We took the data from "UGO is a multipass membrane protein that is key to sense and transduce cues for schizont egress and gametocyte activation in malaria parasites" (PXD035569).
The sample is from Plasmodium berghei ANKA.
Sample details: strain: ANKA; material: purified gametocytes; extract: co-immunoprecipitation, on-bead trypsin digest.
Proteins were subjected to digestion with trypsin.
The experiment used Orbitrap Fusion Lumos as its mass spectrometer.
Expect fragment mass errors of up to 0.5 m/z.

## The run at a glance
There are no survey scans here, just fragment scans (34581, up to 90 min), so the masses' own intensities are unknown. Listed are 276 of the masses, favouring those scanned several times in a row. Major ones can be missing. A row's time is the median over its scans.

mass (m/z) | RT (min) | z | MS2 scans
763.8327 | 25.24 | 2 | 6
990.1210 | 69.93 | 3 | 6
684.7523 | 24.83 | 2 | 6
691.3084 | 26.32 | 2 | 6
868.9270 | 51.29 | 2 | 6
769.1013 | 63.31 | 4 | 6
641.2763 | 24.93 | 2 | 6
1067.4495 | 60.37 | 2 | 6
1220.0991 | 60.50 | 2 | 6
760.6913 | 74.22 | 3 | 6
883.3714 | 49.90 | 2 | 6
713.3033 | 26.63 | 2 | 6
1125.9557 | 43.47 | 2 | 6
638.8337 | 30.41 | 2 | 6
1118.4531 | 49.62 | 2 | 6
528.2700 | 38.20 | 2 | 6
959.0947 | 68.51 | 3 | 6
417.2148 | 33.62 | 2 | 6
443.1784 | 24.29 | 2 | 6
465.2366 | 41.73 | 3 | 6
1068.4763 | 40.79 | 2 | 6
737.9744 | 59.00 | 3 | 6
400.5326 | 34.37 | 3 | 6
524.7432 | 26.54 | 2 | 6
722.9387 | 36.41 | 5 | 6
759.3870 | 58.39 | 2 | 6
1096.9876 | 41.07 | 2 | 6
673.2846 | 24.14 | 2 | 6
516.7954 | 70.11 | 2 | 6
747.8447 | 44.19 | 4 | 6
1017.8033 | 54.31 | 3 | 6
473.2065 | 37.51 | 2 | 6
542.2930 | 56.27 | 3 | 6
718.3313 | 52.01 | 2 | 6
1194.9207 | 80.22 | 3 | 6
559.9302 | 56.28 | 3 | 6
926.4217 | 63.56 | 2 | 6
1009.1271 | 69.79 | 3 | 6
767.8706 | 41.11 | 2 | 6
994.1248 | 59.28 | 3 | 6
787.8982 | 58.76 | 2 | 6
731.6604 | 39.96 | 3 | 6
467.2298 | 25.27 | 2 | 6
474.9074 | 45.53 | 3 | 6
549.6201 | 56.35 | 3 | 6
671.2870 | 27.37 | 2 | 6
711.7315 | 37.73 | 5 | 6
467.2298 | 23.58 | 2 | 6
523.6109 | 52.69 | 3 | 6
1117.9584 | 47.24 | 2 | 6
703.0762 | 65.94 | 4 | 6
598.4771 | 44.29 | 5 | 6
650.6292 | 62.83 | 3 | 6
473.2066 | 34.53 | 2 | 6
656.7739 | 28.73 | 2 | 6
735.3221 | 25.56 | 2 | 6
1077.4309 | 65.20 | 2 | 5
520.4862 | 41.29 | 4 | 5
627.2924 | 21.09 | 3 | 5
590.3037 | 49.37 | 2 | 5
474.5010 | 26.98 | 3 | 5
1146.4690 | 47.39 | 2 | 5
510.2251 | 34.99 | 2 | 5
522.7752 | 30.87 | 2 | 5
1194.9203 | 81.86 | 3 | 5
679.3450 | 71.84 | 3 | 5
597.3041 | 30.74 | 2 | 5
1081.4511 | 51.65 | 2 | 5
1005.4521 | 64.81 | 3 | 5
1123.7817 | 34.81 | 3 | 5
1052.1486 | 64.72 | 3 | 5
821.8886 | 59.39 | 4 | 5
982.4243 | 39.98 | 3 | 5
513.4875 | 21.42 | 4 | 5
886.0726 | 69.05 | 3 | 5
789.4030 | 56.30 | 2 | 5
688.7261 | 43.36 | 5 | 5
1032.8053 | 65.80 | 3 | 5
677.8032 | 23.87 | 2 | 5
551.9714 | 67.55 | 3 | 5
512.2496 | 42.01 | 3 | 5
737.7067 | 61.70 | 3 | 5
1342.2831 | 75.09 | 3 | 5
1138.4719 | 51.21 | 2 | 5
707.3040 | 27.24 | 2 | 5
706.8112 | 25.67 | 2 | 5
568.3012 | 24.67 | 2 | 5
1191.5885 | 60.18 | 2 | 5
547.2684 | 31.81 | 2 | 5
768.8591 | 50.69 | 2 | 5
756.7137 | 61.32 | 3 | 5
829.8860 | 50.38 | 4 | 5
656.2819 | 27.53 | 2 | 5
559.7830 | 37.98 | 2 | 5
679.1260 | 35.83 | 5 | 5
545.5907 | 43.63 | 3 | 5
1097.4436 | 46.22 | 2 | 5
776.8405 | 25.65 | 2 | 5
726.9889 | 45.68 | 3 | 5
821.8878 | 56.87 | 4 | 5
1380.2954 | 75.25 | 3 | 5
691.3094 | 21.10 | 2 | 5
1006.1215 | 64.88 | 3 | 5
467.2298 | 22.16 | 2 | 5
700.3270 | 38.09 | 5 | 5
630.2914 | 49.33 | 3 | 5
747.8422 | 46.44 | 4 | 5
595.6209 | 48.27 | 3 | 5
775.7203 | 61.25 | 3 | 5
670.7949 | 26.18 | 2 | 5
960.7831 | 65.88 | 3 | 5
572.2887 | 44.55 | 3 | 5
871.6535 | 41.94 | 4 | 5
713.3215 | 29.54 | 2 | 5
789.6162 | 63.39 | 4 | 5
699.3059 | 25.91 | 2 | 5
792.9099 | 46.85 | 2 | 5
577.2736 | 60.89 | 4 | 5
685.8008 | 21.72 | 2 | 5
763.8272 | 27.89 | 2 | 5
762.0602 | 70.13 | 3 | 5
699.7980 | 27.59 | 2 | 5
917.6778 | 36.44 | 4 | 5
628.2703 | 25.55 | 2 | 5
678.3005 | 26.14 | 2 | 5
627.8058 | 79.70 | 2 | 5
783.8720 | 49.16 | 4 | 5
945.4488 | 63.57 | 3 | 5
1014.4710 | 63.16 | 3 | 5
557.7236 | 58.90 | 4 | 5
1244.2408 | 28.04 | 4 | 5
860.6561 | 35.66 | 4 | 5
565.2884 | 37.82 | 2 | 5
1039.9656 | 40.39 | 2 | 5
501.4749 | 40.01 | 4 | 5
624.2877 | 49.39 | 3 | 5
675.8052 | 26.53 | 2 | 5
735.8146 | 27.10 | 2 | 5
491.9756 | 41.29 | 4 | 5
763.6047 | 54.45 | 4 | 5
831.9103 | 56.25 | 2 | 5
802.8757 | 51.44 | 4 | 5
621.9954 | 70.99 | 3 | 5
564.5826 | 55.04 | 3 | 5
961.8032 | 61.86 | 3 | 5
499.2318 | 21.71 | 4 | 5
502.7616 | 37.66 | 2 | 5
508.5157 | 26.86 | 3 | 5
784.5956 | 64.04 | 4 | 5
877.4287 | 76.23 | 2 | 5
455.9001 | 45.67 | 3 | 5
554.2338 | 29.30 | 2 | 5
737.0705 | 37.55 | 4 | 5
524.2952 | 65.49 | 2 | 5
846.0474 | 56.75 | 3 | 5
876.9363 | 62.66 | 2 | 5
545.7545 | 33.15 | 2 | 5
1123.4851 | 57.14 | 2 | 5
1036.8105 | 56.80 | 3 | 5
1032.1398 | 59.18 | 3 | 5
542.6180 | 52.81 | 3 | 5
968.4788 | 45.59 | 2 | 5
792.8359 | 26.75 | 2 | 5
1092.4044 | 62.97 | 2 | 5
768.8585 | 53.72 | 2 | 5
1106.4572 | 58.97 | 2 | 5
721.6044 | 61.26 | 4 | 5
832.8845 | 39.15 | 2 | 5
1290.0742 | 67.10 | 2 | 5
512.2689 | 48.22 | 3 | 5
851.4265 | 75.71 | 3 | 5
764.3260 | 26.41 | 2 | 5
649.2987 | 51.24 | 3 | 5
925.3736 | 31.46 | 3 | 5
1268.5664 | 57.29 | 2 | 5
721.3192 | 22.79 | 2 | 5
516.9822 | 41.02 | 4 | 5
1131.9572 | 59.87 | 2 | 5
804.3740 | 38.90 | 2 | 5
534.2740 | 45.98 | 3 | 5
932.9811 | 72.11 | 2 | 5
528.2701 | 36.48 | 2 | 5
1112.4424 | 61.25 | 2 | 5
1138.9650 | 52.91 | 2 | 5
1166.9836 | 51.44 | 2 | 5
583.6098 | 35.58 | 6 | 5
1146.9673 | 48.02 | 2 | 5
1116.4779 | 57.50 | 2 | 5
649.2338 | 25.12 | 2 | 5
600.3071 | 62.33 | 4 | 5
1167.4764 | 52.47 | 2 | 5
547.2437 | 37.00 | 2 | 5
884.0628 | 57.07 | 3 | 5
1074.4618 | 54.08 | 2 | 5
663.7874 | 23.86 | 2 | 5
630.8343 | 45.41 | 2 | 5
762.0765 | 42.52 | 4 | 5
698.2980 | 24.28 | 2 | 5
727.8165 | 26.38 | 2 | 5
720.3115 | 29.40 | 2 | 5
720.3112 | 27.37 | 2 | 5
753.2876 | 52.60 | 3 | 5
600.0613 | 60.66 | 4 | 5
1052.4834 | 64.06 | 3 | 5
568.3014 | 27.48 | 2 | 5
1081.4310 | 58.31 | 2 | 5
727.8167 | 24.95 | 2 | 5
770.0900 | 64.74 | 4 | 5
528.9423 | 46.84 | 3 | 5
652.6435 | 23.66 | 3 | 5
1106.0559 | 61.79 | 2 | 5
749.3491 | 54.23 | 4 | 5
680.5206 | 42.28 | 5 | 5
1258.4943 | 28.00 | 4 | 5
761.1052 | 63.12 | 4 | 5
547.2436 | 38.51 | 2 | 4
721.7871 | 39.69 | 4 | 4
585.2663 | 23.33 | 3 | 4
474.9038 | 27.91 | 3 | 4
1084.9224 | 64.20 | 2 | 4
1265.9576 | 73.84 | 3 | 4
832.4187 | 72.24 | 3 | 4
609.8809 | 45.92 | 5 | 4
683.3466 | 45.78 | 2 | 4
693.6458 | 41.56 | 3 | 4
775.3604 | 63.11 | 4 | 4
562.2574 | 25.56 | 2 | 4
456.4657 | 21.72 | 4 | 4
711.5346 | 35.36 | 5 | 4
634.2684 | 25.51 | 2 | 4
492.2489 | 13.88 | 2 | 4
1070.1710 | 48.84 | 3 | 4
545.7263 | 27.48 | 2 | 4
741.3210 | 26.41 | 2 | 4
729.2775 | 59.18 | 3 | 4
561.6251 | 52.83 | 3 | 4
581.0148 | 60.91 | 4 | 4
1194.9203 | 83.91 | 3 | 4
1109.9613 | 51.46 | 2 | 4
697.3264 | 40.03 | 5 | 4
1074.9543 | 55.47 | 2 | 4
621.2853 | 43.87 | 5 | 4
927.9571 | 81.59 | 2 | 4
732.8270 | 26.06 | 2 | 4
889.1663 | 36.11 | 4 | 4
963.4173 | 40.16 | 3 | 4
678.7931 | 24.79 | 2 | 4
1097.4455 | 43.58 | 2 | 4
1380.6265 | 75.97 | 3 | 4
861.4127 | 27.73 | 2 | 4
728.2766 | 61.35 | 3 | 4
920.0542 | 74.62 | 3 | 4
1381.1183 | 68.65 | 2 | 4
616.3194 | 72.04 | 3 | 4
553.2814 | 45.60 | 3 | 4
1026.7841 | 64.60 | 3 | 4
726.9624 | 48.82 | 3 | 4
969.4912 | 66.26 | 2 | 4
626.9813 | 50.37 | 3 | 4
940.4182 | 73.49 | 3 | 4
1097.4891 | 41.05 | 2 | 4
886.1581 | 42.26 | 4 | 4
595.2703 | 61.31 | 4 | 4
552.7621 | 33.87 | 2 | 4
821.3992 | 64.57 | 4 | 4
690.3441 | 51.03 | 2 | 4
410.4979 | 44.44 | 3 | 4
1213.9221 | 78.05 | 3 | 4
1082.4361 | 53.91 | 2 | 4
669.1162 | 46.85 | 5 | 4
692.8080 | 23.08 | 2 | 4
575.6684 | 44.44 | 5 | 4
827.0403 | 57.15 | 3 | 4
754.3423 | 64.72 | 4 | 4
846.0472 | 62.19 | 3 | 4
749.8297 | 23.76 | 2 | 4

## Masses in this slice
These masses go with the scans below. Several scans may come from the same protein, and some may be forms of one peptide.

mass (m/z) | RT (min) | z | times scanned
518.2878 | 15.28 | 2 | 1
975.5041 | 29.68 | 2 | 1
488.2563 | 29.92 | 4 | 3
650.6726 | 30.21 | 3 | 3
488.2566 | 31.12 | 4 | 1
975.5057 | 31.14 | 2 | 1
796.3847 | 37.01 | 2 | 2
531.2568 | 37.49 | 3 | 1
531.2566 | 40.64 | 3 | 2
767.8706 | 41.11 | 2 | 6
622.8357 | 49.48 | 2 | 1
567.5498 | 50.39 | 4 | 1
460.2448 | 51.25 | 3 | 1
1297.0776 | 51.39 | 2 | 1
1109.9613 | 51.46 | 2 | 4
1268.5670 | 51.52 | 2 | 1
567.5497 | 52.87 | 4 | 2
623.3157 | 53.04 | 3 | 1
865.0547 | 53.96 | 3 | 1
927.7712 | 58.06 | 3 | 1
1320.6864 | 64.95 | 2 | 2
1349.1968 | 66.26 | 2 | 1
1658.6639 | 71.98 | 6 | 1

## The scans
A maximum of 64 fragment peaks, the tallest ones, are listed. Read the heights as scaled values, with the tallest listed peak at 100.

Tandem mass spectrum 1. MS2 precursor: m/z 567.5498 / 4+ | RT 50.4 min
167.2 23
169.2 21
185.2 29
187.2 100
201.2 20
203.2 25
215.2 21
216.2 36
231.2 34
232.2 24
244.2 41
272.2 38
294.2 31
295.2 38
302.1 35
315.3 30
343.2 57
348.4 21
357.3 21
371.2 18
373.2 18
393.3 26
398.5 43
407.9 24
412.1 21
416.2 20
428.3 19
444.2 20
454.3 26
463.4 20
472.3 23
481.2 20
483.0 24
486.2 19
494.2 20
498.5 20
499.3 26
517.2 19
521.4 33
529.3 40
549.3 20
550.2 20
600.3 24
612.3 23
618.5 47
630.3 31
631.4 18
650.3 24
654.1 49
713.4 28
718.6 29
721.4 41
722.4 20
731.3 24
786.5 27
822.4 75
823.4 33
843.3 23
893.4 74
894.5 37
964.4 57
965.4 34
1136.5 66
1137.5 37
Proposed peptides:
#1 TLKGETTTEAVD[Carbamidomethyl]AATAEKVFK (confidence 90%)
Fragment matches:
- 187.2: a2+
- 215.2: b2+
- 294.2: y2+
- 315.3: a3+
- 343.2: b3+
- 393.3: y3+
- 481.2: b9++
- 517.2: b10++
- 521.4: y4+
- 529.3: b5+
- 612.3: b6-H2O+
- 618.5: y11++
- 630.3: b6+
- 650.3: y5+
- 654.1: y12++
- 713.4: b7-H2O+
- 718.6: y13++
- 721.4: y6+
- 722.4: y6+ M+1
- 731.3: b7+
- 822.4: y7+
- 823.4: y7+ M+1
- 893.4: y8+
- 894.5: y8+ M+1
- 964.4: y9+
- 965.4: y9+ M+1
- 1136.5: y10+
- 1137.5: y10+ M+1

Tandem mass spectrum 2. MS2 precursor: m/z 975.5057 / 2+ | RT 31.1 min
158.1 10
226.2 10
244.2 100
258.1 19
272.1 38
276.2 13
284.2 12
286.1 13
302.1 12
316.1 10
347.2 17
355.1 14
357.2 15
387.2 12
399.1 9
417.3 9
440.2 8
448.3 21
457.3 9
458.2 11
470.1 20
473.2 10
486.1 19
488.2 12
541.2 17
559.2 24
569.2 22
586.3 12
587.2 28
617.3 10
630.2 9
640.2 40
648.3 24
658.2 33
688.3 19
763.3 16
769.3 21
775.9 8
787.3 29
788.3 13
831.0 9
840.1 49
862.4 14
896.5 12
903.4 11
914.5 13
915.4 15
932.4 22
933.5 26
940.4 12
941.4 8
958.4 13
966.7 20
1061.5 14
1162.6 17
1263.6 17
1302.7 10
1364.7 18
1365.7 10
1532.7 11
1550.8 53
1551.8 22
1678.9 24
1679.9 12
Proposed peptides:
#1 [Carbamidomethyl]-TLKGETTTKAVDAETAEK (confidence 85%)
Fragment matches:
- 244.2: a2+
- 258.1: y2-H2O+
- 272.1: b2+
- 276.2: y2+
- 347.2: y3+
- 440.2: b4-NH3+
- 448.3: y4+
- 457.3: b4+
- 559.2: y5-H2O+
- 569.2: b5-NH3+
- 586.3: b5+
- 648.3: y6+
- 763.3: y7+
- 775.9: y15++
- 840.1: y16++
- 862.4: y8+
- 896.5: y17++
- 915.4: y9-H2O+
- 933.5: y9+
- 966.7: p-H2O++
- 1061.5: y10+
- 1162.6: y11+
- 1263.6: y12+
- 1302.7: b12+
- 1364.7: y13+
- 1365.7: y13+ M+1
- 1532.7: y15-H2O+
- 1550.8: y15+
- 1551.8: y15+ M+1
- 1678.9: y16+
- 1679.9: y16+ M+1

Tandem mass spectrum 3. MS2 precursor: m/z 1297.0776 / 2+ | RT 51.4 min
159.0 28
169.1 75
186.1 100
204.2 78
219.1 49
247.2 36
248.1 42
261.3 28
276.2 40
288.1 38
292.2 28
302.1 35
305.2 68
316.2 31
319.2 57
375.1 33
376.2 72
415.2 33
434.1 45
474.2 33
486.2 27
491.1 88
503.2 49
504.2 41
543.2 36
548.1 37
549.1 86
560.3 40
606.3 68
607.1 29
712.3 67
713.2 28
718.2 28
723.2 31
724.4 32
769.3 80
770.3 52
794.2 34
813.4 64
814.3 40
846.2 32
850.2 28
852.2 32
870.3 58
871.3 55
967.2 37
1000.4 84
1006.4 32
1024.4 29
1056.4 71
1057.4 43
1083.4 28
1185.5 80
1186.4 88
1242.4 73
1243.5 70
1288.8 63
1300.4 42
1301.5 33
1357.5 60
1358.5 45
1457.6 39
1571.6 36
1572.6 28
Proposed peptides:
#1 VFKQYANDNGVDGEWTYDD[Carbamidomethyl]ATK (confidence 30%)
#2 VFKQYANDNGVDGEWTYDDATK[Carbamidomethyl] (confidence 25%)
#3 VFKQYANDNGVDGEWTYD[Carbamidomethyl]DATK (confidence 10%)
The fragments leave the site open.
Fragment matches, taking the likeliest candidate:
- 159.0: W immonium
- 219.1: a2+
- 247.2: b2+
- 248.1: y2+
- 319.2: y3+
- 375.1: b3+
- 486.2: b4-NH3+
- 491.1: y4+
- 503.2: b4+
- 606.3: y5+
- 607.1: y5+ M+1
- 769.3: y6+
- 770.3: y6+ M+1
- 870.3: y7+
- 1056.4: y8+
- 1057.4: y8+ M+1
- 1185.5: y9+
- 1242.4: y10+
- 1243.5: y10+ M+1
- 1357.5: y11+
- 1358.5: y11+ M+1

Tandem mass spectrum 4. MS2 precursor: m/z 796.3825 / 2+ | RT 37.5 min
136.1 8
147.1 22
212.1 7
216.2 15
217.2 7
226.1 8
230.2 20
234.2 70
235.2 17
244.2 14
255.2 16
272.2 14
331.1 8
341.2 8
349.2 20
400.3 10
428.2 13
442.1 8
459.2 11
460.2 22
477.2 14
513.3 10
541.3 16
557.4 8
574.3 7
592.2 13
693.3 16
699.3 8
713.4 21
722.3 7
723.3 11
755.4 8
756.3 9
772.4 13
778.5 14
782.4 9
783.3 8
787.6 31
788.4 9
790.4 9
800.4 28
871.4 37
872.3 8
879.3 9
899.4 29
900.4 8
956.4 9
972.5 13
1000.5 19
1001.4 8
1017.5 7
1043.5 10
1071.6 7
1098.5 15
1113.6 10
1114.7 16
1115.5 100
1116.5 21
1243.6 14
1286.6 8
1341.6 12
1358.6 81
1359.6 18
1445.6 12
Proposed peptides:
#1 RDGVLD[Carbamidomethyl]SVTDQDSK (confidence 90%)
Fragment matches:
- 147.1: y1+
- 216.2: y2-H2O+
- 234.2: y2+
- 244.2: a2+
- 255.2: b2-NH3+
- 272.2: b2+
- 331.1: y3-H2O+
- 349.2: y3+
- 428.2: b4+
- 459.2: y4-H2O+
- 460.2: y4-NH3+
- 477.2: y4+
- 513.3: a5+
- 541.3: b5+
- 574.3: y5-H2O+
- 592.2: y5+
- 693.3: y6+
- 713.4: b6+
- 723.3: b13++
- 772.4: a7+
- 782.4: b7-H2O+
- 787.6: p-H2O++
- 800.4: b7+
- 879.3: y8+
- 899.4: b8+
- 900.4: b8+ M+1
- 972.5: a9+
- 1000.5: b9+
- 1001.4: b9+ M+1
- 1098.5: b10-NH3+
- 1115.5: b10+
- 1116.5: b10+ M+1
- 1243.6: b11+
- 1341.6: b12-NH3+
- 1358.6: b12+
- 1359.6: b12+ M+1
- 1445.6: b13+

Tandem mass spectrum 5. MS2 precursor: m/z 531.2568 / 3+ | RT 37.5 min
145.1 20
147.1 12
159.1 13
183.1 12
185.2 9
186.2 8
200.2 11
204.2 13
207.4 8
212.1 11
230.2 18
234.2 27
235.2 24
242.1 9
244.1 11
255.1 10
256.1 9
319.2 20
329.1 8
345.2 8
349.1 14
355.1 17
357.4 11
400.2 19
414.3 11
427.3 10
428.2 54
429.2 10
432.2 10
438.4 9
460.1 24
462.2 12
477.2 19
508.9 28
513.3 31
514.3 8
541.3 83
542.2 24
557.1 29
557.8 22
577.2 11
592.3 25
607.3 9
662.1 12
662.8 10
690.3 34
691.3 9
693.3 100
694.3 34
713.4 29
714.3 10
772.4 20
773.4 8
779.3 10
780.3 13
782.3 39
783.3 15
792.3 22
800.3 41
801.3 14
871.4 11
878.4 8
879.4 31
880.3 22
Same neutral mass as scan 4, in a different charge state and at about the same time. Shared peaks include that scan's b7+, y1+, y2+, y3+, y4+, y5+, y6+ and y8+.
Proposed peptides:
#1 RDGVLD[Carbamidomethyl]SVTDQDSK (confidence 90%)
Fragment matches:
- 147.1: y1+
- 234.2: y2+
- 244.1: a2+
- 255.1: b2-NH3+
- 329.1: b3+
- 349.1: y3+
- 357.4: b6++
- 400.2: a4+
- 428.2: b4+
- 429.2: b4+ M+1
- 460.1: y4-NH3+
- 477.2: y4+
- 513.3: a5+
- 541.3: b5+
- 542.2: b5+ M+1
- 592.3: y5+
- 693.3: y6+
- 694.3: y6+ M+1
- 713.4: b6+
- 714.3: b6+ M+1
- 782.3: b7-H2O+
- 783.3: b7-H2O+ M+1
- 792.3: y7+
- 800.3: b7+
- 801.3: b7+ M+1
- 879.4: y8+
- 880.3: y8+ M+1

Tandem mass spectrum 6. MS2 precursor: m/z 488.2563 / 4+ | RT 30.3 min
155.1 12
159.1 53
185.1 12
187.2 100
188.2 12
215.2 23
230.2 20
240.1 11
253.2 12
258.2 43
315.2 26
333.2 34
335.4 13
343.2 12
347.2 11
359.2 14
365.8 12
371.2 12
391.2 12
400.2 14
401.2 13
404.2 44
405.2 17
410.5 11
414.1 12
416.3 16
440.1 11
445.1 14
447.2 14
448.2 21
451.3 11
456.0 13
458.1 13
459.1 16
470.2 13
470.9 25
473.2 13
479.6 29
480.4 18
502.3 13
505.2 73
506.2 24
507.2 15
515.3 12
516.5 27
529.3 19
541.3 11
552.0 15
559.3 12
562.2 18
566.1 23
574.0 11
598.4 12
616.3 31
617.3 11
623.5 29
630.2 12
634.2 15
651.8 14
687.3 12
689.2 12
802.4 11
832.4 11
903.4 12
Proposed peptides:
#1 TLKGETTTKAVDAETAE[Carbamidomethyl]K (confidence 35%)
#2 TLKGETTTKAVDAE[Carbamidomethyl]TAEK (confidence 25%)
#3 TLKGETTTKAVD[Carbamidomethyl]AETAEK (confidence 5%)
The fragments leave the site open.
Fragment matches, taking the likeliest candidate:
- 187.2: a2+
- 215.2: b2+
- 253.2: y4++
- 333.2: y2+
- 343.2: b3+
- 400.2: b4+
- 404.2: y3+
- 405.2: y3+ M+1
- 505.2: y4+
- 506.2: y4+ M+1
- 516.5: b10++ or b15+++
- 529.3: b5+
- 566.1: b11++
- 616.3: y5-H2O+
- 623.5: b12++
- 634.2: y5+
- 802.4: y7-H2O+
- 832.4: b8+

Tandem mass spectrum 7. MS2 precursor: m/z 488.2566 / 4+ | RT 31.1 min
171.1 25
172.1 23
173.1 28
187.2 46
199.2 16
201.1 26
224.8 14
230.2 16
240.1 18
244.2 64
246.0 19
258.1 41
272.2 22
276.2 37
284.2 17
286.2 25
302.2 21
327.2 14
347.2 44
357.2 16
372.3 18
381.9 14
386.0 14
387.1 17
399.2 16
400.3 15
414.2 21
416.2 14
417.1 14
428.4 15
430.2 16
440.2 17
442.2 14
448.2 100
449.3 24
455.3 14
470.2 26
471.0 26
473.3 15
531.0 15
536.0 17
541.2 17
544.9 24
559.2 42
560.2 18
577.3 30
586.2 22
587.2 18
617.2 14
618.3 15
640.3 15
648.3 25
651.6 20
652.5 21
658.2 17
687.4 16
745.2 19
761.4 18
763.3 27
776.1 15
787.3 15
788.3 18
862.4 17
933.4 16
Same neutral mass as scan 2, in a different charge state and at about the same time. Shared peaks include scan 2's y2+, y3+, y4+, y6+, y7+, y8+, y9+ and y15++.
Proposed peptides:
#1 [Carbamidomethyl]-TLKGETTTKAVDAETAEK (confidence 70%)
Fragment matches:
- 224.8: y4++
- 244.2: a2+
- 258.1: y2-H2O+
- 272.2: b2+
- 276.2: y2+
- 347.2: y3+
- 372.3: a3+
- 430.2: y4-H2O+
- 440.2: b4-NH3+
- 448.2: y4+
- 449.3: y4+ M+1
- 544.9: b10++
- 559.2: b16+++ or y5-H2O+
- 577.3: y5+
- 586.2: b5+
- 648.3: y6+
- 687.4: b6+ or b13++
- 763.3: y7+
- 776.1: y15++
- 788.3: b7+
- 862.4: y8+
- 933.4: y9+

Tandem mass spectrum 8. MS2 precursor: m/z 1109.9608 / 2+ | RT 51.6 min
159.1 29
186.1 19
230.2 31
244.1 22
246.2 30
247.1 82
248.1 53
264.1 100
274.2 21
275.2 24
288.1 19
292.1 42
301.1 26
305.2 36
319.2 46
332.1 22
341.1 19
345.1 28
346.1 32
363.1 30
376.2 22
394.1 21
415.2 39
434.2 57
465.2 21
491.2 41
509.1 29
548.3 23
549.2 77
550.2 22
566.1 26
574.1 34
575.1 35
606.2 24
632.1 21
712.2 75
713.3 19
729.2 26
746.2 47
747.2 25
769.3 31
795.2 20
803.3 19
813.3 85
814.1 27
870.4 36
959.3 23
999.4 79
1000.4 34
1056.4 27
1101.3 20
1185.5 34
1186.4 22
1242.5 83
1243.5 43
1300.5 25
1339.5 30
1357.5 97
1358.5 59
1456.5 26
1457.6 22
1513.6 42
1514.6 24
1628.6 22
Proposed peptides:
#1 QYANDNGVDGE[Carbamidomethyl]WTYDDATK (confidence 30%)
#2 QYANDNGVDGEWTYDD[Carbamidomethyl]ATK (confidence 20%)
#3 QYANDNGVDGEWTYD[Carbamidomethyl]DATK (confidence 20%)
The fragments leave the site open.
Fragment matches, taking the likeliest candidate:
- 159.1: W immonium
- 264.1: a2+
- 274.2: b2-H2O+
- 275.2: b2-NH3+
- 292.1: b2+
- 301.1: y3-H2O+
- 319.2: y3+
- 345.1: b3-H2O+
- 346.1: b3-NH3+
- 363.1: b3+
- 434.2: y4+
- 549.2: y5+
- 550.2: y5+ M+1
- 574.1: b5-H2O+
- 575.1: b5-NH3+
- 712.2: y6+
- 713.3: y6+ M+1
- 746.2: b7-NH3+
- 747.2: b7-NH3+ M+1
- 795.2: y7-H2O+
- 813.3: y7+
- 814.1: y7+ M+1
- 959.3: b9-H2O+
- 999.4: y8+
- 1000.4: y8+ M+1
- 1185.5: y9+
- 1186.4: y9+ M+1
- 1242.5: y10+
- 1243.5: y10+ M+1
- 1339.5: y11-H2O+
- 1357.5: y11+
- 1358.5: y11+ M+1
- 1456.5: y12+
- 1457.6: y12+ M+1
- 1513.6: y13+
- 1514.6: y13+ M+1

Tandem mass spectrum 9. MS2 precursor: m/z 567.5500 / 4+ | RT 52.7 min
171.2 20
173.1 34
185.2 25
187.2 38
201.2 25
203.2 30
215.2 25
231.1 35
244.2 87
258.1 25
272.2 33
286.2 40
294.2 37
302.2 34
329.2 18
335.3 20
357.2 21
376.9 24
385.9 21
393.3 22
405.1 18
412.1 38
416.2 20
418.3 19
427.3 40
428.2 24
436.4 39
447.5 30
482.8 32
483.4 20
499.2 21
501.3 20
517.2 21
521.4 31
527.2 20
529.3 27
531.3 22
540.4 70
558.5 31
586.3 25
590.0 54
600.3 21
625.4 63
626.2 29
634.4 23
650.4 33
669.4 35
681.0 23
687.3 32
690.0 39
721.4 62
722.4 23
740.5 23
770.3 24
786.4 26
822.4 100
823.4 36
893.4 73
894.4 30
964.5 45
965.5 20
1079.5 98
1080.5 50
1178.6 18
Proposed peptides: unknown

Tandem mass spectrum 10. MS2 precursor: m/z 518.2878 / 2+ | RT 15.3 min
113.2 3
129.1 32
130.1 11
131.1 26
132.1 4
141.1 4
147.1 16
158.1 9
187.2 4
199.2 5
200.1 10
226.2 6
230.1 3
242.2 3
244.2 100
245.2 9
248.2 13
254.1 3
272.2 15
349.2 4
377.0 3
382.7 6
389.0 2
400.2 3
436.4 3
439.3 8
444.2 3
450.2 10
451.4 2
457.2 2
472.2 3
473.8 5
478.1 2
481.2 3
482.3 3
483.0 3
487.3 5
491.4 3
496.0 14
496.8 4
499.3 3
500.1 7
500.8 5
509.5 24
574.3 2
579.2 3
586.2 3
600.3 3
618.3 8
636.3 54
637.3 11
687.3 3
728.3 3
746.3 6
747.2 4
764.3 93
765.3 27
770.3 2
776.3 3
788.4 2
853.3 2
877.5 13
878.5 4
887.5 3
Against scan 2, this peptide measures about 914.44 Da lighter. Recurring here: scan 2's b2+, b4+ and b5+. Shifted by that mass: scan 2's y10+ to 147.1 (y1+ here), y11+ to 248.2 (y2+ here), y12+ to 349.2 (y3+ here), y13+ to 450.2 (y4+ here), y15+ to 636.3 (y6+ here).
Proposed peptides:
#1 [Carbamidomethyl]-TLKGETTTK (confidence 80%)
Fragment matches:
- 129.1: y1-H2O+
- 131.1: a1+
- 147.1: y1+
- 230.1: y2-H2O+
- 244.2: a2+
- 248.2: y2+
- 254.1: b2-H2O+
- 272.2: b2+
- 349.2: y3+
- 382.7: y7++
- 400.2: b3+
- 439.3: y8++ or b4-H2O+
- 450.2: y4+
- 451.4: y4+ M+1
- 457.2: b4+
- 509.5: p-H2O++
- 579.2: y5+
- 586.2: b5+
- 618.3: y6-H2O+
- 636.3: y6+
- 637.3: y6+ M+1
- 687.3: b6+
- 746.3: y7-H2O+
- 747.2: y7-H2O+ M+1
- 764.3: y7+
- 765.3: y7+ M+1
- 788.4: b7+
- 877.5: y8+
- 878.5: y8+ M+1

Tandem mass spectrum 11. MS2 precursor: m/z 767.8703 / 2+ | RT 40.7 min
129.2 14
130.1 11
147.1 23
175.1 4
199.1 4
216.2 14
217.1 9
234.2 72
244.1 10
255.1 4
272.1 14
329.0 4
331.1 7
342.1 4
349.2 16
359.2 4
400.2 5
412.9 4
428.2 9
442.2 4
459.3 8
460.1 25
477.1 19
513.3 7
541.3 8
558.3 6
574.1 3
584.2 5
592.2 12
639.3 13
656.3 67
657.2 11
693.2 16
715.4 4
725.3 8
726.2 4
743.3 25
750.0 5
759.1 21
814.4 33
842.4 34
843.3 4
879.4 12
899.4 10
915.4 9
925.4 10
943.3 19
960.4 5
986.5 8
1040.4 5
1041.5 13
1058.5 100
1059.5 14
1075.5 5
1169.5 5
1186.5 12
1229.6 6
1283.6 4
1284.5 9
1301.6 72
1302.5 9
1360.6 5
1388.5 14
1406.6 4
Compared with scan 5, this peptide measures about 57.02 Da lighter. Recurring here: that scan's b5+, y1+, y2+, y3+, y4+, y5+, y6+ and y8+. Moved by the same mass: scan 5's b6+ to 656.3, b7+ to 743.3.
Proposed peptides:
#1 RDGVLDSVTDQDSK (confidence 99%)
Fragment matches:
- 129.2: a1+
- 147.1: y1+
- 216.2: y2-H2O+
- 234.2: y2+
- 244.1: a2+
- 255.1: b2-NH3+
- 272.1: b2+
- 329.0: b3+
- 331.1: y3-H2O+
- 349.2: y3+
- 400.2: a4+
- 428.2: b4+
- 460.1: y4-NH3+
- 477.1: y4+
- 513.3: a5+
- 541.3: b5+
- 592.2: y5+
- 639.3: b6-NH3+
- 656.3: b6+
- 657.2: b6+ M+1
- 693.2: y6+
- 725.3: b7-H2O+
- 726.2: b7-H2O+ M+1
- 743.3: b7+
- 759.1: p-H2O++
- 814.4: a8+
- 842.4: b8+
- 843.3: b8+ M+1
- 879.4: y8+
- 915.4: a9+
- 925.4: b9-H2O+
- 943.3: b9+
- 1040.4: b10-H2O+
- 1041.5: b10-NH3+
- 1058.5: b10+
- 1059.5: b10+ M+1
- 1169.5: b11-NH3+
- 1186.5: b11+
- 1283.6: b12-H2O+
- 1284.5: b12-NH3+
- 1301.6: b12+
- 1302.5: b12+ M+1
- 1388.5: b13+

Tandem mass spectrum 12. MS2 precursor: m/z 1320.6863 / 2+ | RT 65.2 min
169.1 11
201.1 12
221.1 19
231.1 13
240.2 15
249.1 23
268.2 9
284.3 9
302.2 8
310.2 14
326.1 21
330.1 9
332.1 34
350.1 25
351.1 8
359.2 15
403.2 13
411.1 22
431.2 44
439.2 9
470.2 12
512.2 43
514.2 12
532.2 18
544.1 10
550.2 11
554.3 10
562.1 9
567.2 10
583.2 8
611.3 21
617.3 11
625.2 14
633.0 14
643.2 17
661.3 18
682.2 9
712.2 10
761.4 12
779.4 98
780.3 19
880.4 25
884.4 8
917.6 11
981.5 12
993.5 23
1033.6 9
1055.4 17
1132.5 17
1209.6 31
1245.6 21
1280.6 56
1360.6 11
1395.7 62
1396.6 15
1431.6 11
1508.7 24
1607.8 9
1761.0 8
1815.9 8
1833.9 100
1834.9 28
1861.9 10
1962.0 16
Proposed peptides:
#1 TFTVTEKPEVIDASELTPAVTTYK (confidence 99%)
Fragment matches:
- 221.1: a2+
- 231.1: b2-H2O+
- 249.1: b2+
- 310.2: y2+
- 332.1: b3-H2O+
- 350.1: b3+
- 351.1: b3+ M+1
- 411.1: y3+
- 431.2: b4-H2O+
- 512.2: y4+
- 532.2: b5-H2O+
- 550.2: b5+
- 611.3: y5+
- 661.3: b6-H2O+
- 682.2: y6+
- 761.4: y7-H2O+
- 779.4: y7+
- 780.3: y7+ M+1
- 880.4: y8+
- 917.6: y17++
- 981.5: y18++
- 993.5: y9+
- 1033.6: b9+
- 1132.5: b10+
- 1209.6: y11+
- 1245.6: b11+
- 1280.6: y12+
- 1360.6: b12+
- 1395.7: y13+
- 1396.6: y13+ M+1
- 1431.6: b13+
- 1508.7: y14+
- 1607.8: y15+
- 1761.0: b16+
- 1815.9: y17-H2O+
- 1833.9: y17+
- 1834.9: y17+ M+1
- 1861.9: b17+
- 1962.0: y18+

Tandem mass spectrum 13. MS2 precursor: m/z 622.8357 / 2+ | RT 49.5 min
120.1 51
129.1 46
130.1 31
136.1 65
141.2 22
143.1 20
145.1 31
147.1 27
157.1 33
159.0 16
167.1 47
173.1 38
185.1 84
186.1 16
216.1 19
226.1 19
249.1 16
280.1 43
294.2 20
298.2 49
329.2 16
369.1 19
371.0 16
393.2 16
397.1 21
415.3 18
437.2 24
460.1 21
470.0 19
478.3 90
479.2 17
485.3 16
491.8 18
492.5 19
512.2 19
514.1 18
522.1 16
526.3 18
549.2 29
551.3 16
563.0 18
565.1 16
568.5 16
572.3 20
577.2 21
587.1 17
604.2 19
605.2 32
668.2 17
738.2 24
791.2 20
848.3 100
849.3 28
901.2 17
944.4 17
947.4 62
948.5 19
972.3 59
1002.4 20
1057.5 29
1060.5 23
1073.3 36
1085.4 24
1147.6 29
Proposed peptides:
#1 PSIVGNQAPSFK (confidence 99%)
Fragment matches:
- 120.1: F immonium
- 129.1: y1-H2O+
- 147.1: y1+
- 157.1: a2+
- 167.1: b2-H2O+
- 185.1: b2+
- 280.1: b3-H2O+
- 294.2: y2+
- 298.2: b3+
- 369.1: a4+
- 397.1: b4+
- 478.3: y4+
- 479.2: y4+ M+1
- 549.2: y5+
- 551.3: b6-NH3+
- 791.2: y7+
- 848.3: y8+
- 849.3: y8+ M+1
- 947.4: y9+
- 948.5: y9+ M+1
- 1060.5: y10+
- 1147.6: y11+

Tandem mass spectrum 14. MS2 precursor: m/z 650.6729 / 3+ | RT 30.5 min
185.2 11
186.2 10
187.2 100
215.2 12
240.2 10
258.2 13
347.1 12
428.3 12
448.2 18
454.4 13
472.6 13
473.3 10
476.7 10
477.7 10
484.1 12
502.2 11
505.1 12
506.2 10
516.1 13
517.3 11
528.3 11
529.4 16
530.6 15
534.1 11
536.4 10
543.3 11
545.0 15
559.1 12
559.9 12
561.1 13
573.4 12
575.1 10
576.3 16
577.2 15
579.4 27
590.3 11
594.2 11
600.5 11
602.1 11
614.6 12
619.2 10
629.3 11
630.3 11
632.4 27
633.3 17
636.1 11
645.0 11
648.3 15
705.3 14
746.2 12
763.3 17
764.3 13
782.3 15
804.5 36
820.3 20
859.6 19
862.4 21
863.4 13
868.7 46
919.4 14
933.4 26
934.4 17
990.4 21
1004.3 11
Proposed peptides: not identified

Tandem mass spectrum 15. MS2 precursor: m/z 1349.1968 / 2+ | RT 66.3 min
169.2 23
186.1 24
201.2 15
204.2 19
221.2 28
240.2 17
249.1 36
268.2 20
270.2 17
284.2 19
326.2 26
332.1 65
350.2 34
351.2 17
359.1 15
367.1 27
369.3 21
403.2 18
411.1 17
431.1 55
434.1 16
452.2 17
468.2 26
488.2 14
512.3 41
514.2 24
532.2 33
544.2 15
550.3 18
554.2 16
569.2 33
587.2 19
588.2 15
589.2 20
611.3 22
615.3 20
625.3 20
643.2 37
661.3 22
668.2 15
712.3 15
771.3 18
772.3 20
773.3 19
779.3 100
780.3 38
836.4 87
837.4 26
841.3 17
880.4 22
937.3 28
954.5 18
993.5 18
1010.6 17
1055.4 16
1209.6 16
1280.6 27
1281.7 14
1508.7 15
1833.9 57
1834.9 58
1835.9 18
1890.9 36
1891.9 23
Proposed peptides:
#1 TFTVTEKPE[Carbamidomethyl]VIDASELTPAVTTYK (confidence 30%)
#2 TFTVTEK[Carbamidomethyl]PEVIDASELTPAVTTYK (confidence 30%)
#3 TFTVTEKPEVID[Carbamidomethyl]ASELTPAVTTYK (confidence 10%)
The fragments leave the site open.
Fragment matches, taking the likeliest candidate:
- 221.2: a2+
- 249.1: b2+
- 332.1: b3-H2O+
- 350.2: b3+
- 411.1: y3+
- 431.1: b4-H2O+
- 512.3: y4+
- 532.2: b5-H2O+
- 550.3: b5+
- 611.3: y5+
- 661.3: b6-H2O+
- 779.3: y7+
- 780.3: y7+ M+1
- 880.4: y8+
- 993.5: y9+
- 1209.6: y11+
- 1280.6: y12+
- 1281.7: y12+ M+1
- 1508.7: y14+
- 1890.9: y17+
- 1891.9: y17+ M+1

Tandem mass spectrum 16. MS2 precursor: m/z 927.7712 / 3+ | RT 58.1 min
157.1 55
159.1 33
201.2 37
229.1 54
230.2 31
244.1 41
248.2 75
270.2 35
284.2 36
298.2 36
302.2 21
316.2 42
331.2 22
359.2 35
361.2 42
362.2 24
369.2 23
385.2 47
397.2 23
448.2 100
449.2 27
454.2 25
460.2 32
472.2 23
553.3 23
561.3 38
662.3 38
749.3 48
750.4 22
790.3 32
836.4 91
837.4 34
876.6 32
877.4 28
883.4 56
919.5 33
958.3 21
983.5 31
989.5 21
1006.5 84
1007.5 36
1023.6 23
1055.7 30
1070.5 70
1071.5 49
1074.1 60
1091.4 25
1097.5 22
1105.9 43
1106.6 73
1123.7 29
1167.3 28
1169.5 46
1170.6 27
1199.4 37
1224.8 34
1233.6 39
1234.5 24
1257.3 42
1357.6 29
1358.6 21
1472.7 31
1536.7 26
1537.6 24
Proposed peptides:
#1 GVLDSVTDQDSKDSTYSM[Oxidation]SSTLSLTK (confidence 99%)
Fragment matches:
- 157.1: b2+
- 248.2: y2+
- 270.2: b3+
- 361.2: y3+
- 385.2: b4+
- 448.2: y4+
- 449.2: y4+ M+1
- 454.2: b5-H2O+
- 472.2: b5+
- 553.3: b6-H2O+
- 561.3: y5+
- 662.3: y6+
- 749.3: y7+
- 750.4: y7+ M+1
- 836.4: y8+
- 837.4: y8+ M+1
- 876.6: y16++
- 983.5: y9+
- 989.5: y18-NH3++ or y18-H2O++
- 1055.7: y19++
- 1070.5: y10+
- 1071.5: y10+ M+1
- 1105.9: y20++
- 1167.3: b22++
- 1199.4: y22++
- 1233.6: y11+
- 1234.5: y11+ M+1
- 1536.7: y14+
- 1537.6: y14+ M+1

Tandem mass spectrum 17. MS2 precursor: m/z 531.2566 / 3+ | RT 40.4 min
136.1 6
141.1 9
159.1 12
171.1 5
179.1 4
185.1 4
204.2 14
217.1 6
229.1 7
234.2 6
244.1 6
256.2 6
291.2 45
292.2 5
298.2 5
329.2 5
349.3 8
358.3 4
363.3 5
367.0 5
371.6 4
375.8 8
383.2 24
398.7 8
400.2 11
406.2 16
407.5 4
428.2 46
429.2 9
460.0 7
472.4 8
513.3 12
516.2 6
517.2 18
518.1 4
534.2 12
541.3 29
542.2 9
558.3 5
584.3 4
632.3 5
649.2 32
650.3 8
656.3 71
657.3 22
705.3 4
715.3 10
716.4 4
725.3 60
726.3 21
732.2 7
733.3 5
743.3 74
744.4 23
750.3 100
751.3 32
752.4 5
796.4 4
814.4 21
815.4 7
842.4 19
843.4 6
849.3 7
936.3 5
Same precursor as scan 5, but 3 min later. A modification may sit on another residue here, which would move the fragments between the two sites. The peaks in common include that scan's b3+, b4+ and b5+.
Proposed peptides:
#1 RDGVLDSVTDQDSK[Carbamidomethyl] (confidence 70%)
Fragment matches:
- 204.2: y1+
- 244.1: a2+
- 291.2: y2+
- 329.2: b3+
- 375.8: y6++
- 400.2: a4+
- 406.2: y3+
- 428.2: b4+
- 429.2: b4+ M+1
- 472.4: b9++
- 513.3: a5+
- 516.2: y4-H2O+
- 517.2: y4-NH3+ or y9-H2O++
- 534.2: y4+
- 541.3: b5+
- 542.2: b5+ M+1
- 649.2: y5+
- 650.3: y5+ M+1
- 656.3: b6+
- 657.3: b6+ M+1
- 725.3: b7-H2O+
- 726.3: b7-H2O+ M+1
- 743.3: b7+
- 744.4: b7+ M+1
- 750.3: y6+
- 751.3: y6+ M+1
- 842.4: b8+
- 843.4: b8+ M+1
- 849.3: y7+
- 936.3: y8+

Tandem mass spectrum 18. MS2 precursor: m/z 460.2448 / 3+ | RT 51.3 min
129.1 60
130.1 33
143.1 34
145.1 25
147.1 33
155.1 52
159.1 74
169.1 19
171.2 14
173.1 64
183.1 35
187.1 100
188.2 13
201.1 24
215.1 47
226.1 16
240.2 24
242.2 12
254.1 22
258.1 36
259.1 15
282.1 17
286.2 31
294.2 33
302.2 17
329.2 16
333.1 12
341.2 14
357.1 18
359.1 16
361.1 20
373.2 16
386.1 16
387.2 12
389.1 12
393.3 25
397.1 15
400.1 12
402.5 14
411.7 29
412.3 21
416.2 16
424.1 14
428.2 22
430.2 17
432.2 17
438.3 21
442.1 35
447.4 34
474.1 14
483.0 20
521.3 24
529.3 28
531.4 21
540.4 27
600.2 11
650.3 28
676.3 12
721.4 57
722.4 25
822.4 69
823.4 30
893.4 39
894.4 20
Against scan 1, this peptide measures about 888.46 Da lighter. Recurring here: that scan's y2+, y3+, y4+, y5+, y6+, y7+ and y8+.
Proposed peptides:
#1 EAVDAATAEKVFK (confidence 99%)
Fragment matches:
- 129.1: y1-H2O+
- 147.1: y1+
- 173.1: a2+
- 183.1: b2-H2O+
- 201.1: b2+
- 282.1: b3-H2O+
- 294.2: y2+
- 361.1: y6++
- 393.3: y3+
- 411.7: y7++
- 430.2: b9++
- 447.4: y8++
- 483.0: y9++
- 521.3: y4+
- 540.4: y10++
- 650.3: y5+
- 721.4: y6+
- 722.4: y6+ M+1
- 822.4: y7+
- 823.4: y7+ M+1
- 893.4: y8+
- 894.4: y8+ M+1

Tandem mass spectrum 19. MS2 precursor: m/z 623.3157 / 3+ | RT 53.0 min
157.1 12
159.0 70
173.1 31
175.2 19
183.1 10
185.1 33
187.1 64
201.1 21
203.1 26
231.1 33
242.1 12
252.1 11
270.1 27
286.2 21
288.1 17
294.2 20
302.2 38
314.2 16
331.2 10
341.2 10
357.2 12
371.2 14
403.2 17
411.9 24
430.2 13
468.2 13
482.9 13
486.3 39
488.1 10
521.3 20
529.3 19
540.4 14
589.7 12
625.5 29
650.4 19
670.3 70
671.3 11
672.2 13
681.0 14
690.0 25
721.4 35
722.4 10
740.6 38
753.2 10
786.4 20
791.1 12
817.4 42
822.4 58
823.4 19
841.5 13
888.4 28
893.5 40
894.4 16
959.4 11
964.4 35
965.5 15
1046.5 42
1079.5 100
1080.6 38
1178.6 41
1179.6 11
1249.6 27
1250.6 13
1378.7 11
Against scan 1, this peptide measures about 399.24 Da lighter. Recurring here: scan 1's y2+, y4+, y5+, y6+, y7+, y8+ and y9+.
Proposed peptides:
#1 GETTTEAVDAATAEKVFK (confidence 99%)
Fragment matches:
- 159.0: a2+
- 187.1: b2+
- 270.1: b3-H2O+
- 288.1: b3+
- 294.2: y2+
- 371.2: b4-H2O+
- 411.9: y7++
- 482.9: y9++
- 488.1: b10++ or y14-H2O+++
- 521.3: y4+
- 540.4: y10++
- 589.7: y11++
- 625.5: y12++
- 650.4: y5+
- 672.2: b7-H2O+
- 681.0: y13-H2O++
- 690.0: y13++
- 721.4: y6+
- 722.4: y6+ M+1
- 740.6: y14++
- 791.1: y15++
- 822.4: y7+
- 823.4: y7+ M+1
- 841.5: y16++
- 893.5: y8+
- 894.4: y8+ M+1
- 964.4: y9+
- 965.5: y9+ M+1
- 1046.5: b11+
- 1079.5: y10+
- 1080.6: y10+ M+1
- 1178.6: y11+
- 1179.6: y11+ M+1
- 1249.6: y12+
- 1250.6: y12+ M+1
- 1378.7: y13+

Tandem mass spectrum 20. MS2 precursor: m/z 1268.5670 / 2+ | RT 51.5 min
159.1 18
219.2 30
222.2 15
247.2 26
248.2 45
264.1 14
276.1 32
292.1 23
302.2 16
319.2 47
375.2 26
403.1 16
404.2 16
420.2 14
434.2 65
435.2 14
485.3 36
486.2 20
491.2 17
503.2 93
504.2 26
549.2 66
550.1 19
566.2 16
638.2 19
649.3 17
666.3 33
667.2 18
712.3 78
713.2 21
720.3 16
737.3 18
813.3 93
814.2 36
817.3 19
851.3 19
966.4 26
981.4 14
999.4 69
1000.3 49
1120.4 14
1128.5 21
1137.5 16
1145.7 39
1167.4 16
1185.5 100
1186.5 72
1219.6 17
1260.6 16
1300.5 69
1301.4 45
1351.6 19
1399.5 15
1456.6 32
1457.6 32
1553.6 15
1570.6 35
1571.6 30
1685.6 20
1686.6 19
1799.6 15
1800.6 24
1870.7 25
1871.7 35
Proposed peptides:
#1 VFKQYANDNGVDGEWTYDDATK (confidence 99%)
Fragment matches:
- 159.1: W immonium
- 219.2: a2+
- 247.2: b2+
- 248.2: y2+
- 302.2: y3-NH3+
- 319.2: y3+
- 375.2: b3+
- 434.2: y4+
- 435.2: y4+ M+1
- 485.3: b4-H2O+
- 503.2: b4+
- 504.2: b4+ M+1
- 549.2: y5+
- 550.1: y5+ M+1
- 638.2: a5+
- 649.3: b5-NH3+
- 666.3: b5+
- 667.2: b5+ M+1
- 712.3: y6+
- 713.2: y6+ M+1
- 720.3: b6-NH3+
- 737.3: b6+
- 813.3: y7+
- 814.2: y7+ M+1
- 851.3: b7+
- 966.4: b8+
- 981.4: y8-H2O+
- 999.4: y8+
- 1000.3: y8+ M+1
- 1120.4: b10-NH3+
- 1128.5: y9+
- 1137.5: b10+
- 1145.7: y20++
- 1167.4: y10-H2O+
- 1185.5: y10+
- 1186.5: y10+ M+1
- 1219.6: b11-NH3+
- 1300.5: y11+
- 1301.4: y11+ M+1
- 1351.6: b12+
- 1399.5: y12+
- 1456.6: y13+
- 1457.6: y13+ M+1
- 1553.6: y14-NH3+
- 1570.6: y14+
- 1571.6: y14+ M+1
- 1685.6: y15+
- 1686.6: y15+ M+1
- 1799.6: y16+
- 1870.7: y17+
- 1871.7: y17+ M+1

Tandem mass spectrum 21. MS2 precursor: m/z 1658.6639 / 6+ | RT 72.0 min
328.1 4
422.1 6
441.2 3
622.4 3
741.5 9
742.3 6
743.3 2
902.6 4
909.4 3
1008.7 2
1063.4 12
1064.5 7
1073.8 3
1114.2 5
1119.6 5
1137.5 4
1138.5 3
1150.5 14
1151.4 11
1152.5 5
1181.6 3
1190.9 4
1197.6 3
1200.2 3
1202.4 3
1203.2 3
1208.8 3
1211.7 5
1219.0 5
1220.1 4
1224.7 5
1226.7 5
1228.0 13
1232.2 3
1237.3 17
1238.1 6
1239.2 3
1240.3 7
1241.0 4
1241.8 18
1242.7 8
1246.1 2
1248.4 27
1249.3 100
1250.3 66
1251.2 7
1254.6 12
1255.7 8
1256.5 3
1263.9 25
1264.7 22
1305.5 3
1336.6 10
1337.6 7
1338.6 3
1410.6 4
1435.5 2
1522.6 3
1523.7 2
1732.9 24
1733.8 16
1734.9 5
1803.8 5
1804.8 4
Proposed peptides: no peptide assigned

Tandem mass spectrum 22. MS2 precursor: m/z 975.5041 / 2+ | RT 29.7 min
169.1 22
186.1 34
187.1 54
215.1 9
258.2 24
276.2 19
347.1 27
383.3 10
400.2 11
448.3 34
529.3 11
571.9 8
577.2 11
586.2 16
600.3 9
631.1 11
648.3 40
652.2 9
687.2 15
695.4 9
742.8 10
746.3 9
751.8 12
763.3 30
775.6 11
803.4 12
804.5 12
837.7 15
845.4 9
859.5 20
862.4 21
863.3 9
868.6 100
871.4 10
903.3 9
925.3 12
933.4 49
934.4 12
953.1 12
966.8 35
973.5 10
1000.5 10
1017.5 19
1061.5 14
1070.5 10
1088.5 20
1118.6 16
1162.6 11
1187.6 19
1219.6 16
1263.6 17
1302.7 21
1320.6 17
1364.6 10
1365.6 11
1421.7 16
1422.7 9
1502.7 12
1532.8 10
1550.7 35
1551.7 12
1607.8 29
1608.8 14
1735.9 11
Proposed peptides: none found

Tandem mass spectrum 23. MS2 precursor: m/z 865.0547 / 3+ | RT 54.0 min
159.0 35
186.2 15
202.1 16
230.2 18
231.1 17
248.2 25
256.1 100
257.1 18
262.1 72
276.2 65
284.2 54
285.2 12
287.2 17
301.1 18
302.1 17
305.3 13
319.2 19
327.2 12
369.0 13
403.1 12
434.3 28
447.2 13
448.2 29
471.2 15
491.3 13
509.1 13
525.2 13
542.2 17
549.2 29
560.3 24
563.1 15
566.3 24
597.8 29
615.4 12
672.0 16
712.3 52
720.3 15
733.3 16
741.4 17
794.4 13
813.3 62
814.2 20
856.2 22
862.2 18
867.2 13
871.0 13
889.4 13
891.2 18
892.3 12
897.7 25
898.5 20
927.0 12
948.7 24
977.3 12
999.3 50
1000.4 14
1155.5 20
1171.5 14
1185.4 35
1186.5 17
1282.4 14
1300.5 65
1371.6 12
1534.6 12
Proposed peptides:
#1 [Carbamidomethyl]-VFKQYANDNGVDGEWTYDDATK (confidence 35%)
#2 VFK[Carbamidomethyl]QYANDNGVDGEWTYDDATK (confidence 30%)
The fragments leave the site open.
Fragment matches, taking the likeliest candidate:
- 159.0: W immonium
- 230.2: y2-H2O+
- 248.2: y2+
- 276.2: a2+
- 301.1: y3-H2O+
- 319.2: y3+
- 434.3: y4+
- 542.2: b4-H2O+
- 549.2: y5+
- 560.3: b4+
- 597.8: b10++
- 712.3: y6+
- 733.3: b13++
- 794.4: b6+
- 813.3: y7+
- 814.2: y7+ M+1
- 927.0: y17-H2O++
- 999.3: y8+
- 1000.4: y8+ M+1
- 1185.4: y10+
- 1186.5: y10+ M+1
- 1282.4: y11-H2O+
- 1300.5: y11+

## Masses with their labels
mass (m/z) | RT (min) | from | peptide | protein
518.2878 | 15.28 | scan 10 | [Carbamidomethyl]-TLKGETTTK (uncertain) | spg of Streptococcus sp., a contaminant, if the peptide is right
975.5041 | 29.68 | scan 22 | no label | -
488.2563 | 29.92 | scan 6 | TLKGETTTKAVDAETAE[Carbamidomethyl]K (only a guess) | spg of Streptococcus sp., a contaminant, if the peptide is right
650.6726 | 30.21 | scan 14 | no label | -
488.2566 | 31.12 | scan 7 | [Carbamidomethyl]-TLKGETTTKAVDAETAEK (uncertain) | spg of Streptococcus sp., a contaminant, if the peptide is right
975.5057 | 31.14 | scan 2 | [Carbamidomethyl]-TLKGETTTKAVDAETAEK | spg of Streptococcus sp., a contaminant
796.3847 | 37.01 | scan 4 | RDGVLD[Carbamidomethyl]SVTDQDSK | -
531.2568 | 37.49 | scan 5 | RDGVLD[Carbamidomethyl]SVTDQDSK | -
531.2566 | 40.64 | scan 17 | RDGVLDSVTDQDSK[Carbamidomethyl] (uncertain) | -
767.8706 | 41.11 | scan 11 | RDGVLDSVTDQDSK | -
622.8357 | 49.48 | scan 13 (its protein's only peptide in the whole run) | PSIVGNQAPSFK | Thioredoxin peroxidase 1 (A0A509AR63) (rests on one peptide)
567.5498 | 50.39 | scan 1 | TLKGETTTEAVD[Carbamidomethyl]AATAEKVFK | spg of Streptococcus sp., a contaminant
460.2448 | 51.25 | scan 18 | EAVDAATAEKVFK | spg of Streptococcus sp., a contaminant
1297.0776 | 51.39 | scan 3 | VFKQYANDNGVDGEWTYDD[Carbamidomethyl]ATK (only a guess) | spg of Streptococcus sp., a contaminant, if the peptide is right
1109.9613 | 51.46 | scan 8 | QYANDNGVDGE[Carbamidomethyl]WTYDDATK (only a guess) | spg of Streptococcus sp., a contaminant, if the peptide is right
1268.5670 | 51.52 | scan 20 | VFKQYANDNGVDGEWTYDDATK | spg of Streptococcus sp., a contaminant
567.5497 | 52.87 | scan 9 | no label | -
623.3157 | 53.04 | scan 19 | GETTTEAVDAATAEKVFK | spg of Streptococcus sp., a contaminant
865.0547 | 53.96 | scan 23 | [Carbamidomethyl]-VFKQYANDNGVDGEWTYDDATK (only a guess) | spg of Streptococcus sp., a contaminant, if the peptide is right
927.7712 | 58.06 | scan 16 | GVLDSVTDQDSKDSTYSM[Oxidation]SSTLSLTK | -
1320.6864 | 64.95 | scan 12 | TFTVTEKPEVIDASELTPAVTTYK | spg of Streptococcus sp., a contaminant
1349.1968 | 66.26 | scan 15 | TFTVTEKPE[Carbamidomethyl]VIDASELTPAVTTYK (only a guess) | spg of Streptococcus sp., a contaminant, if the peptide is right
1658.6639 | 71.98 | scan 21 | no label | -

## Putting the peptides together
- Scans 1, 2, 12, 18, 19 and 20: 6 peptides of Immunoglobulin G-binding protein G (spg, P06654, Streptococcus sp.), a common contaminant. These scans cover residues 237-300 and 307-324 of its 448 residues. Scans 3, 6, 7, 8, 10, 15 and 23 may belong here too.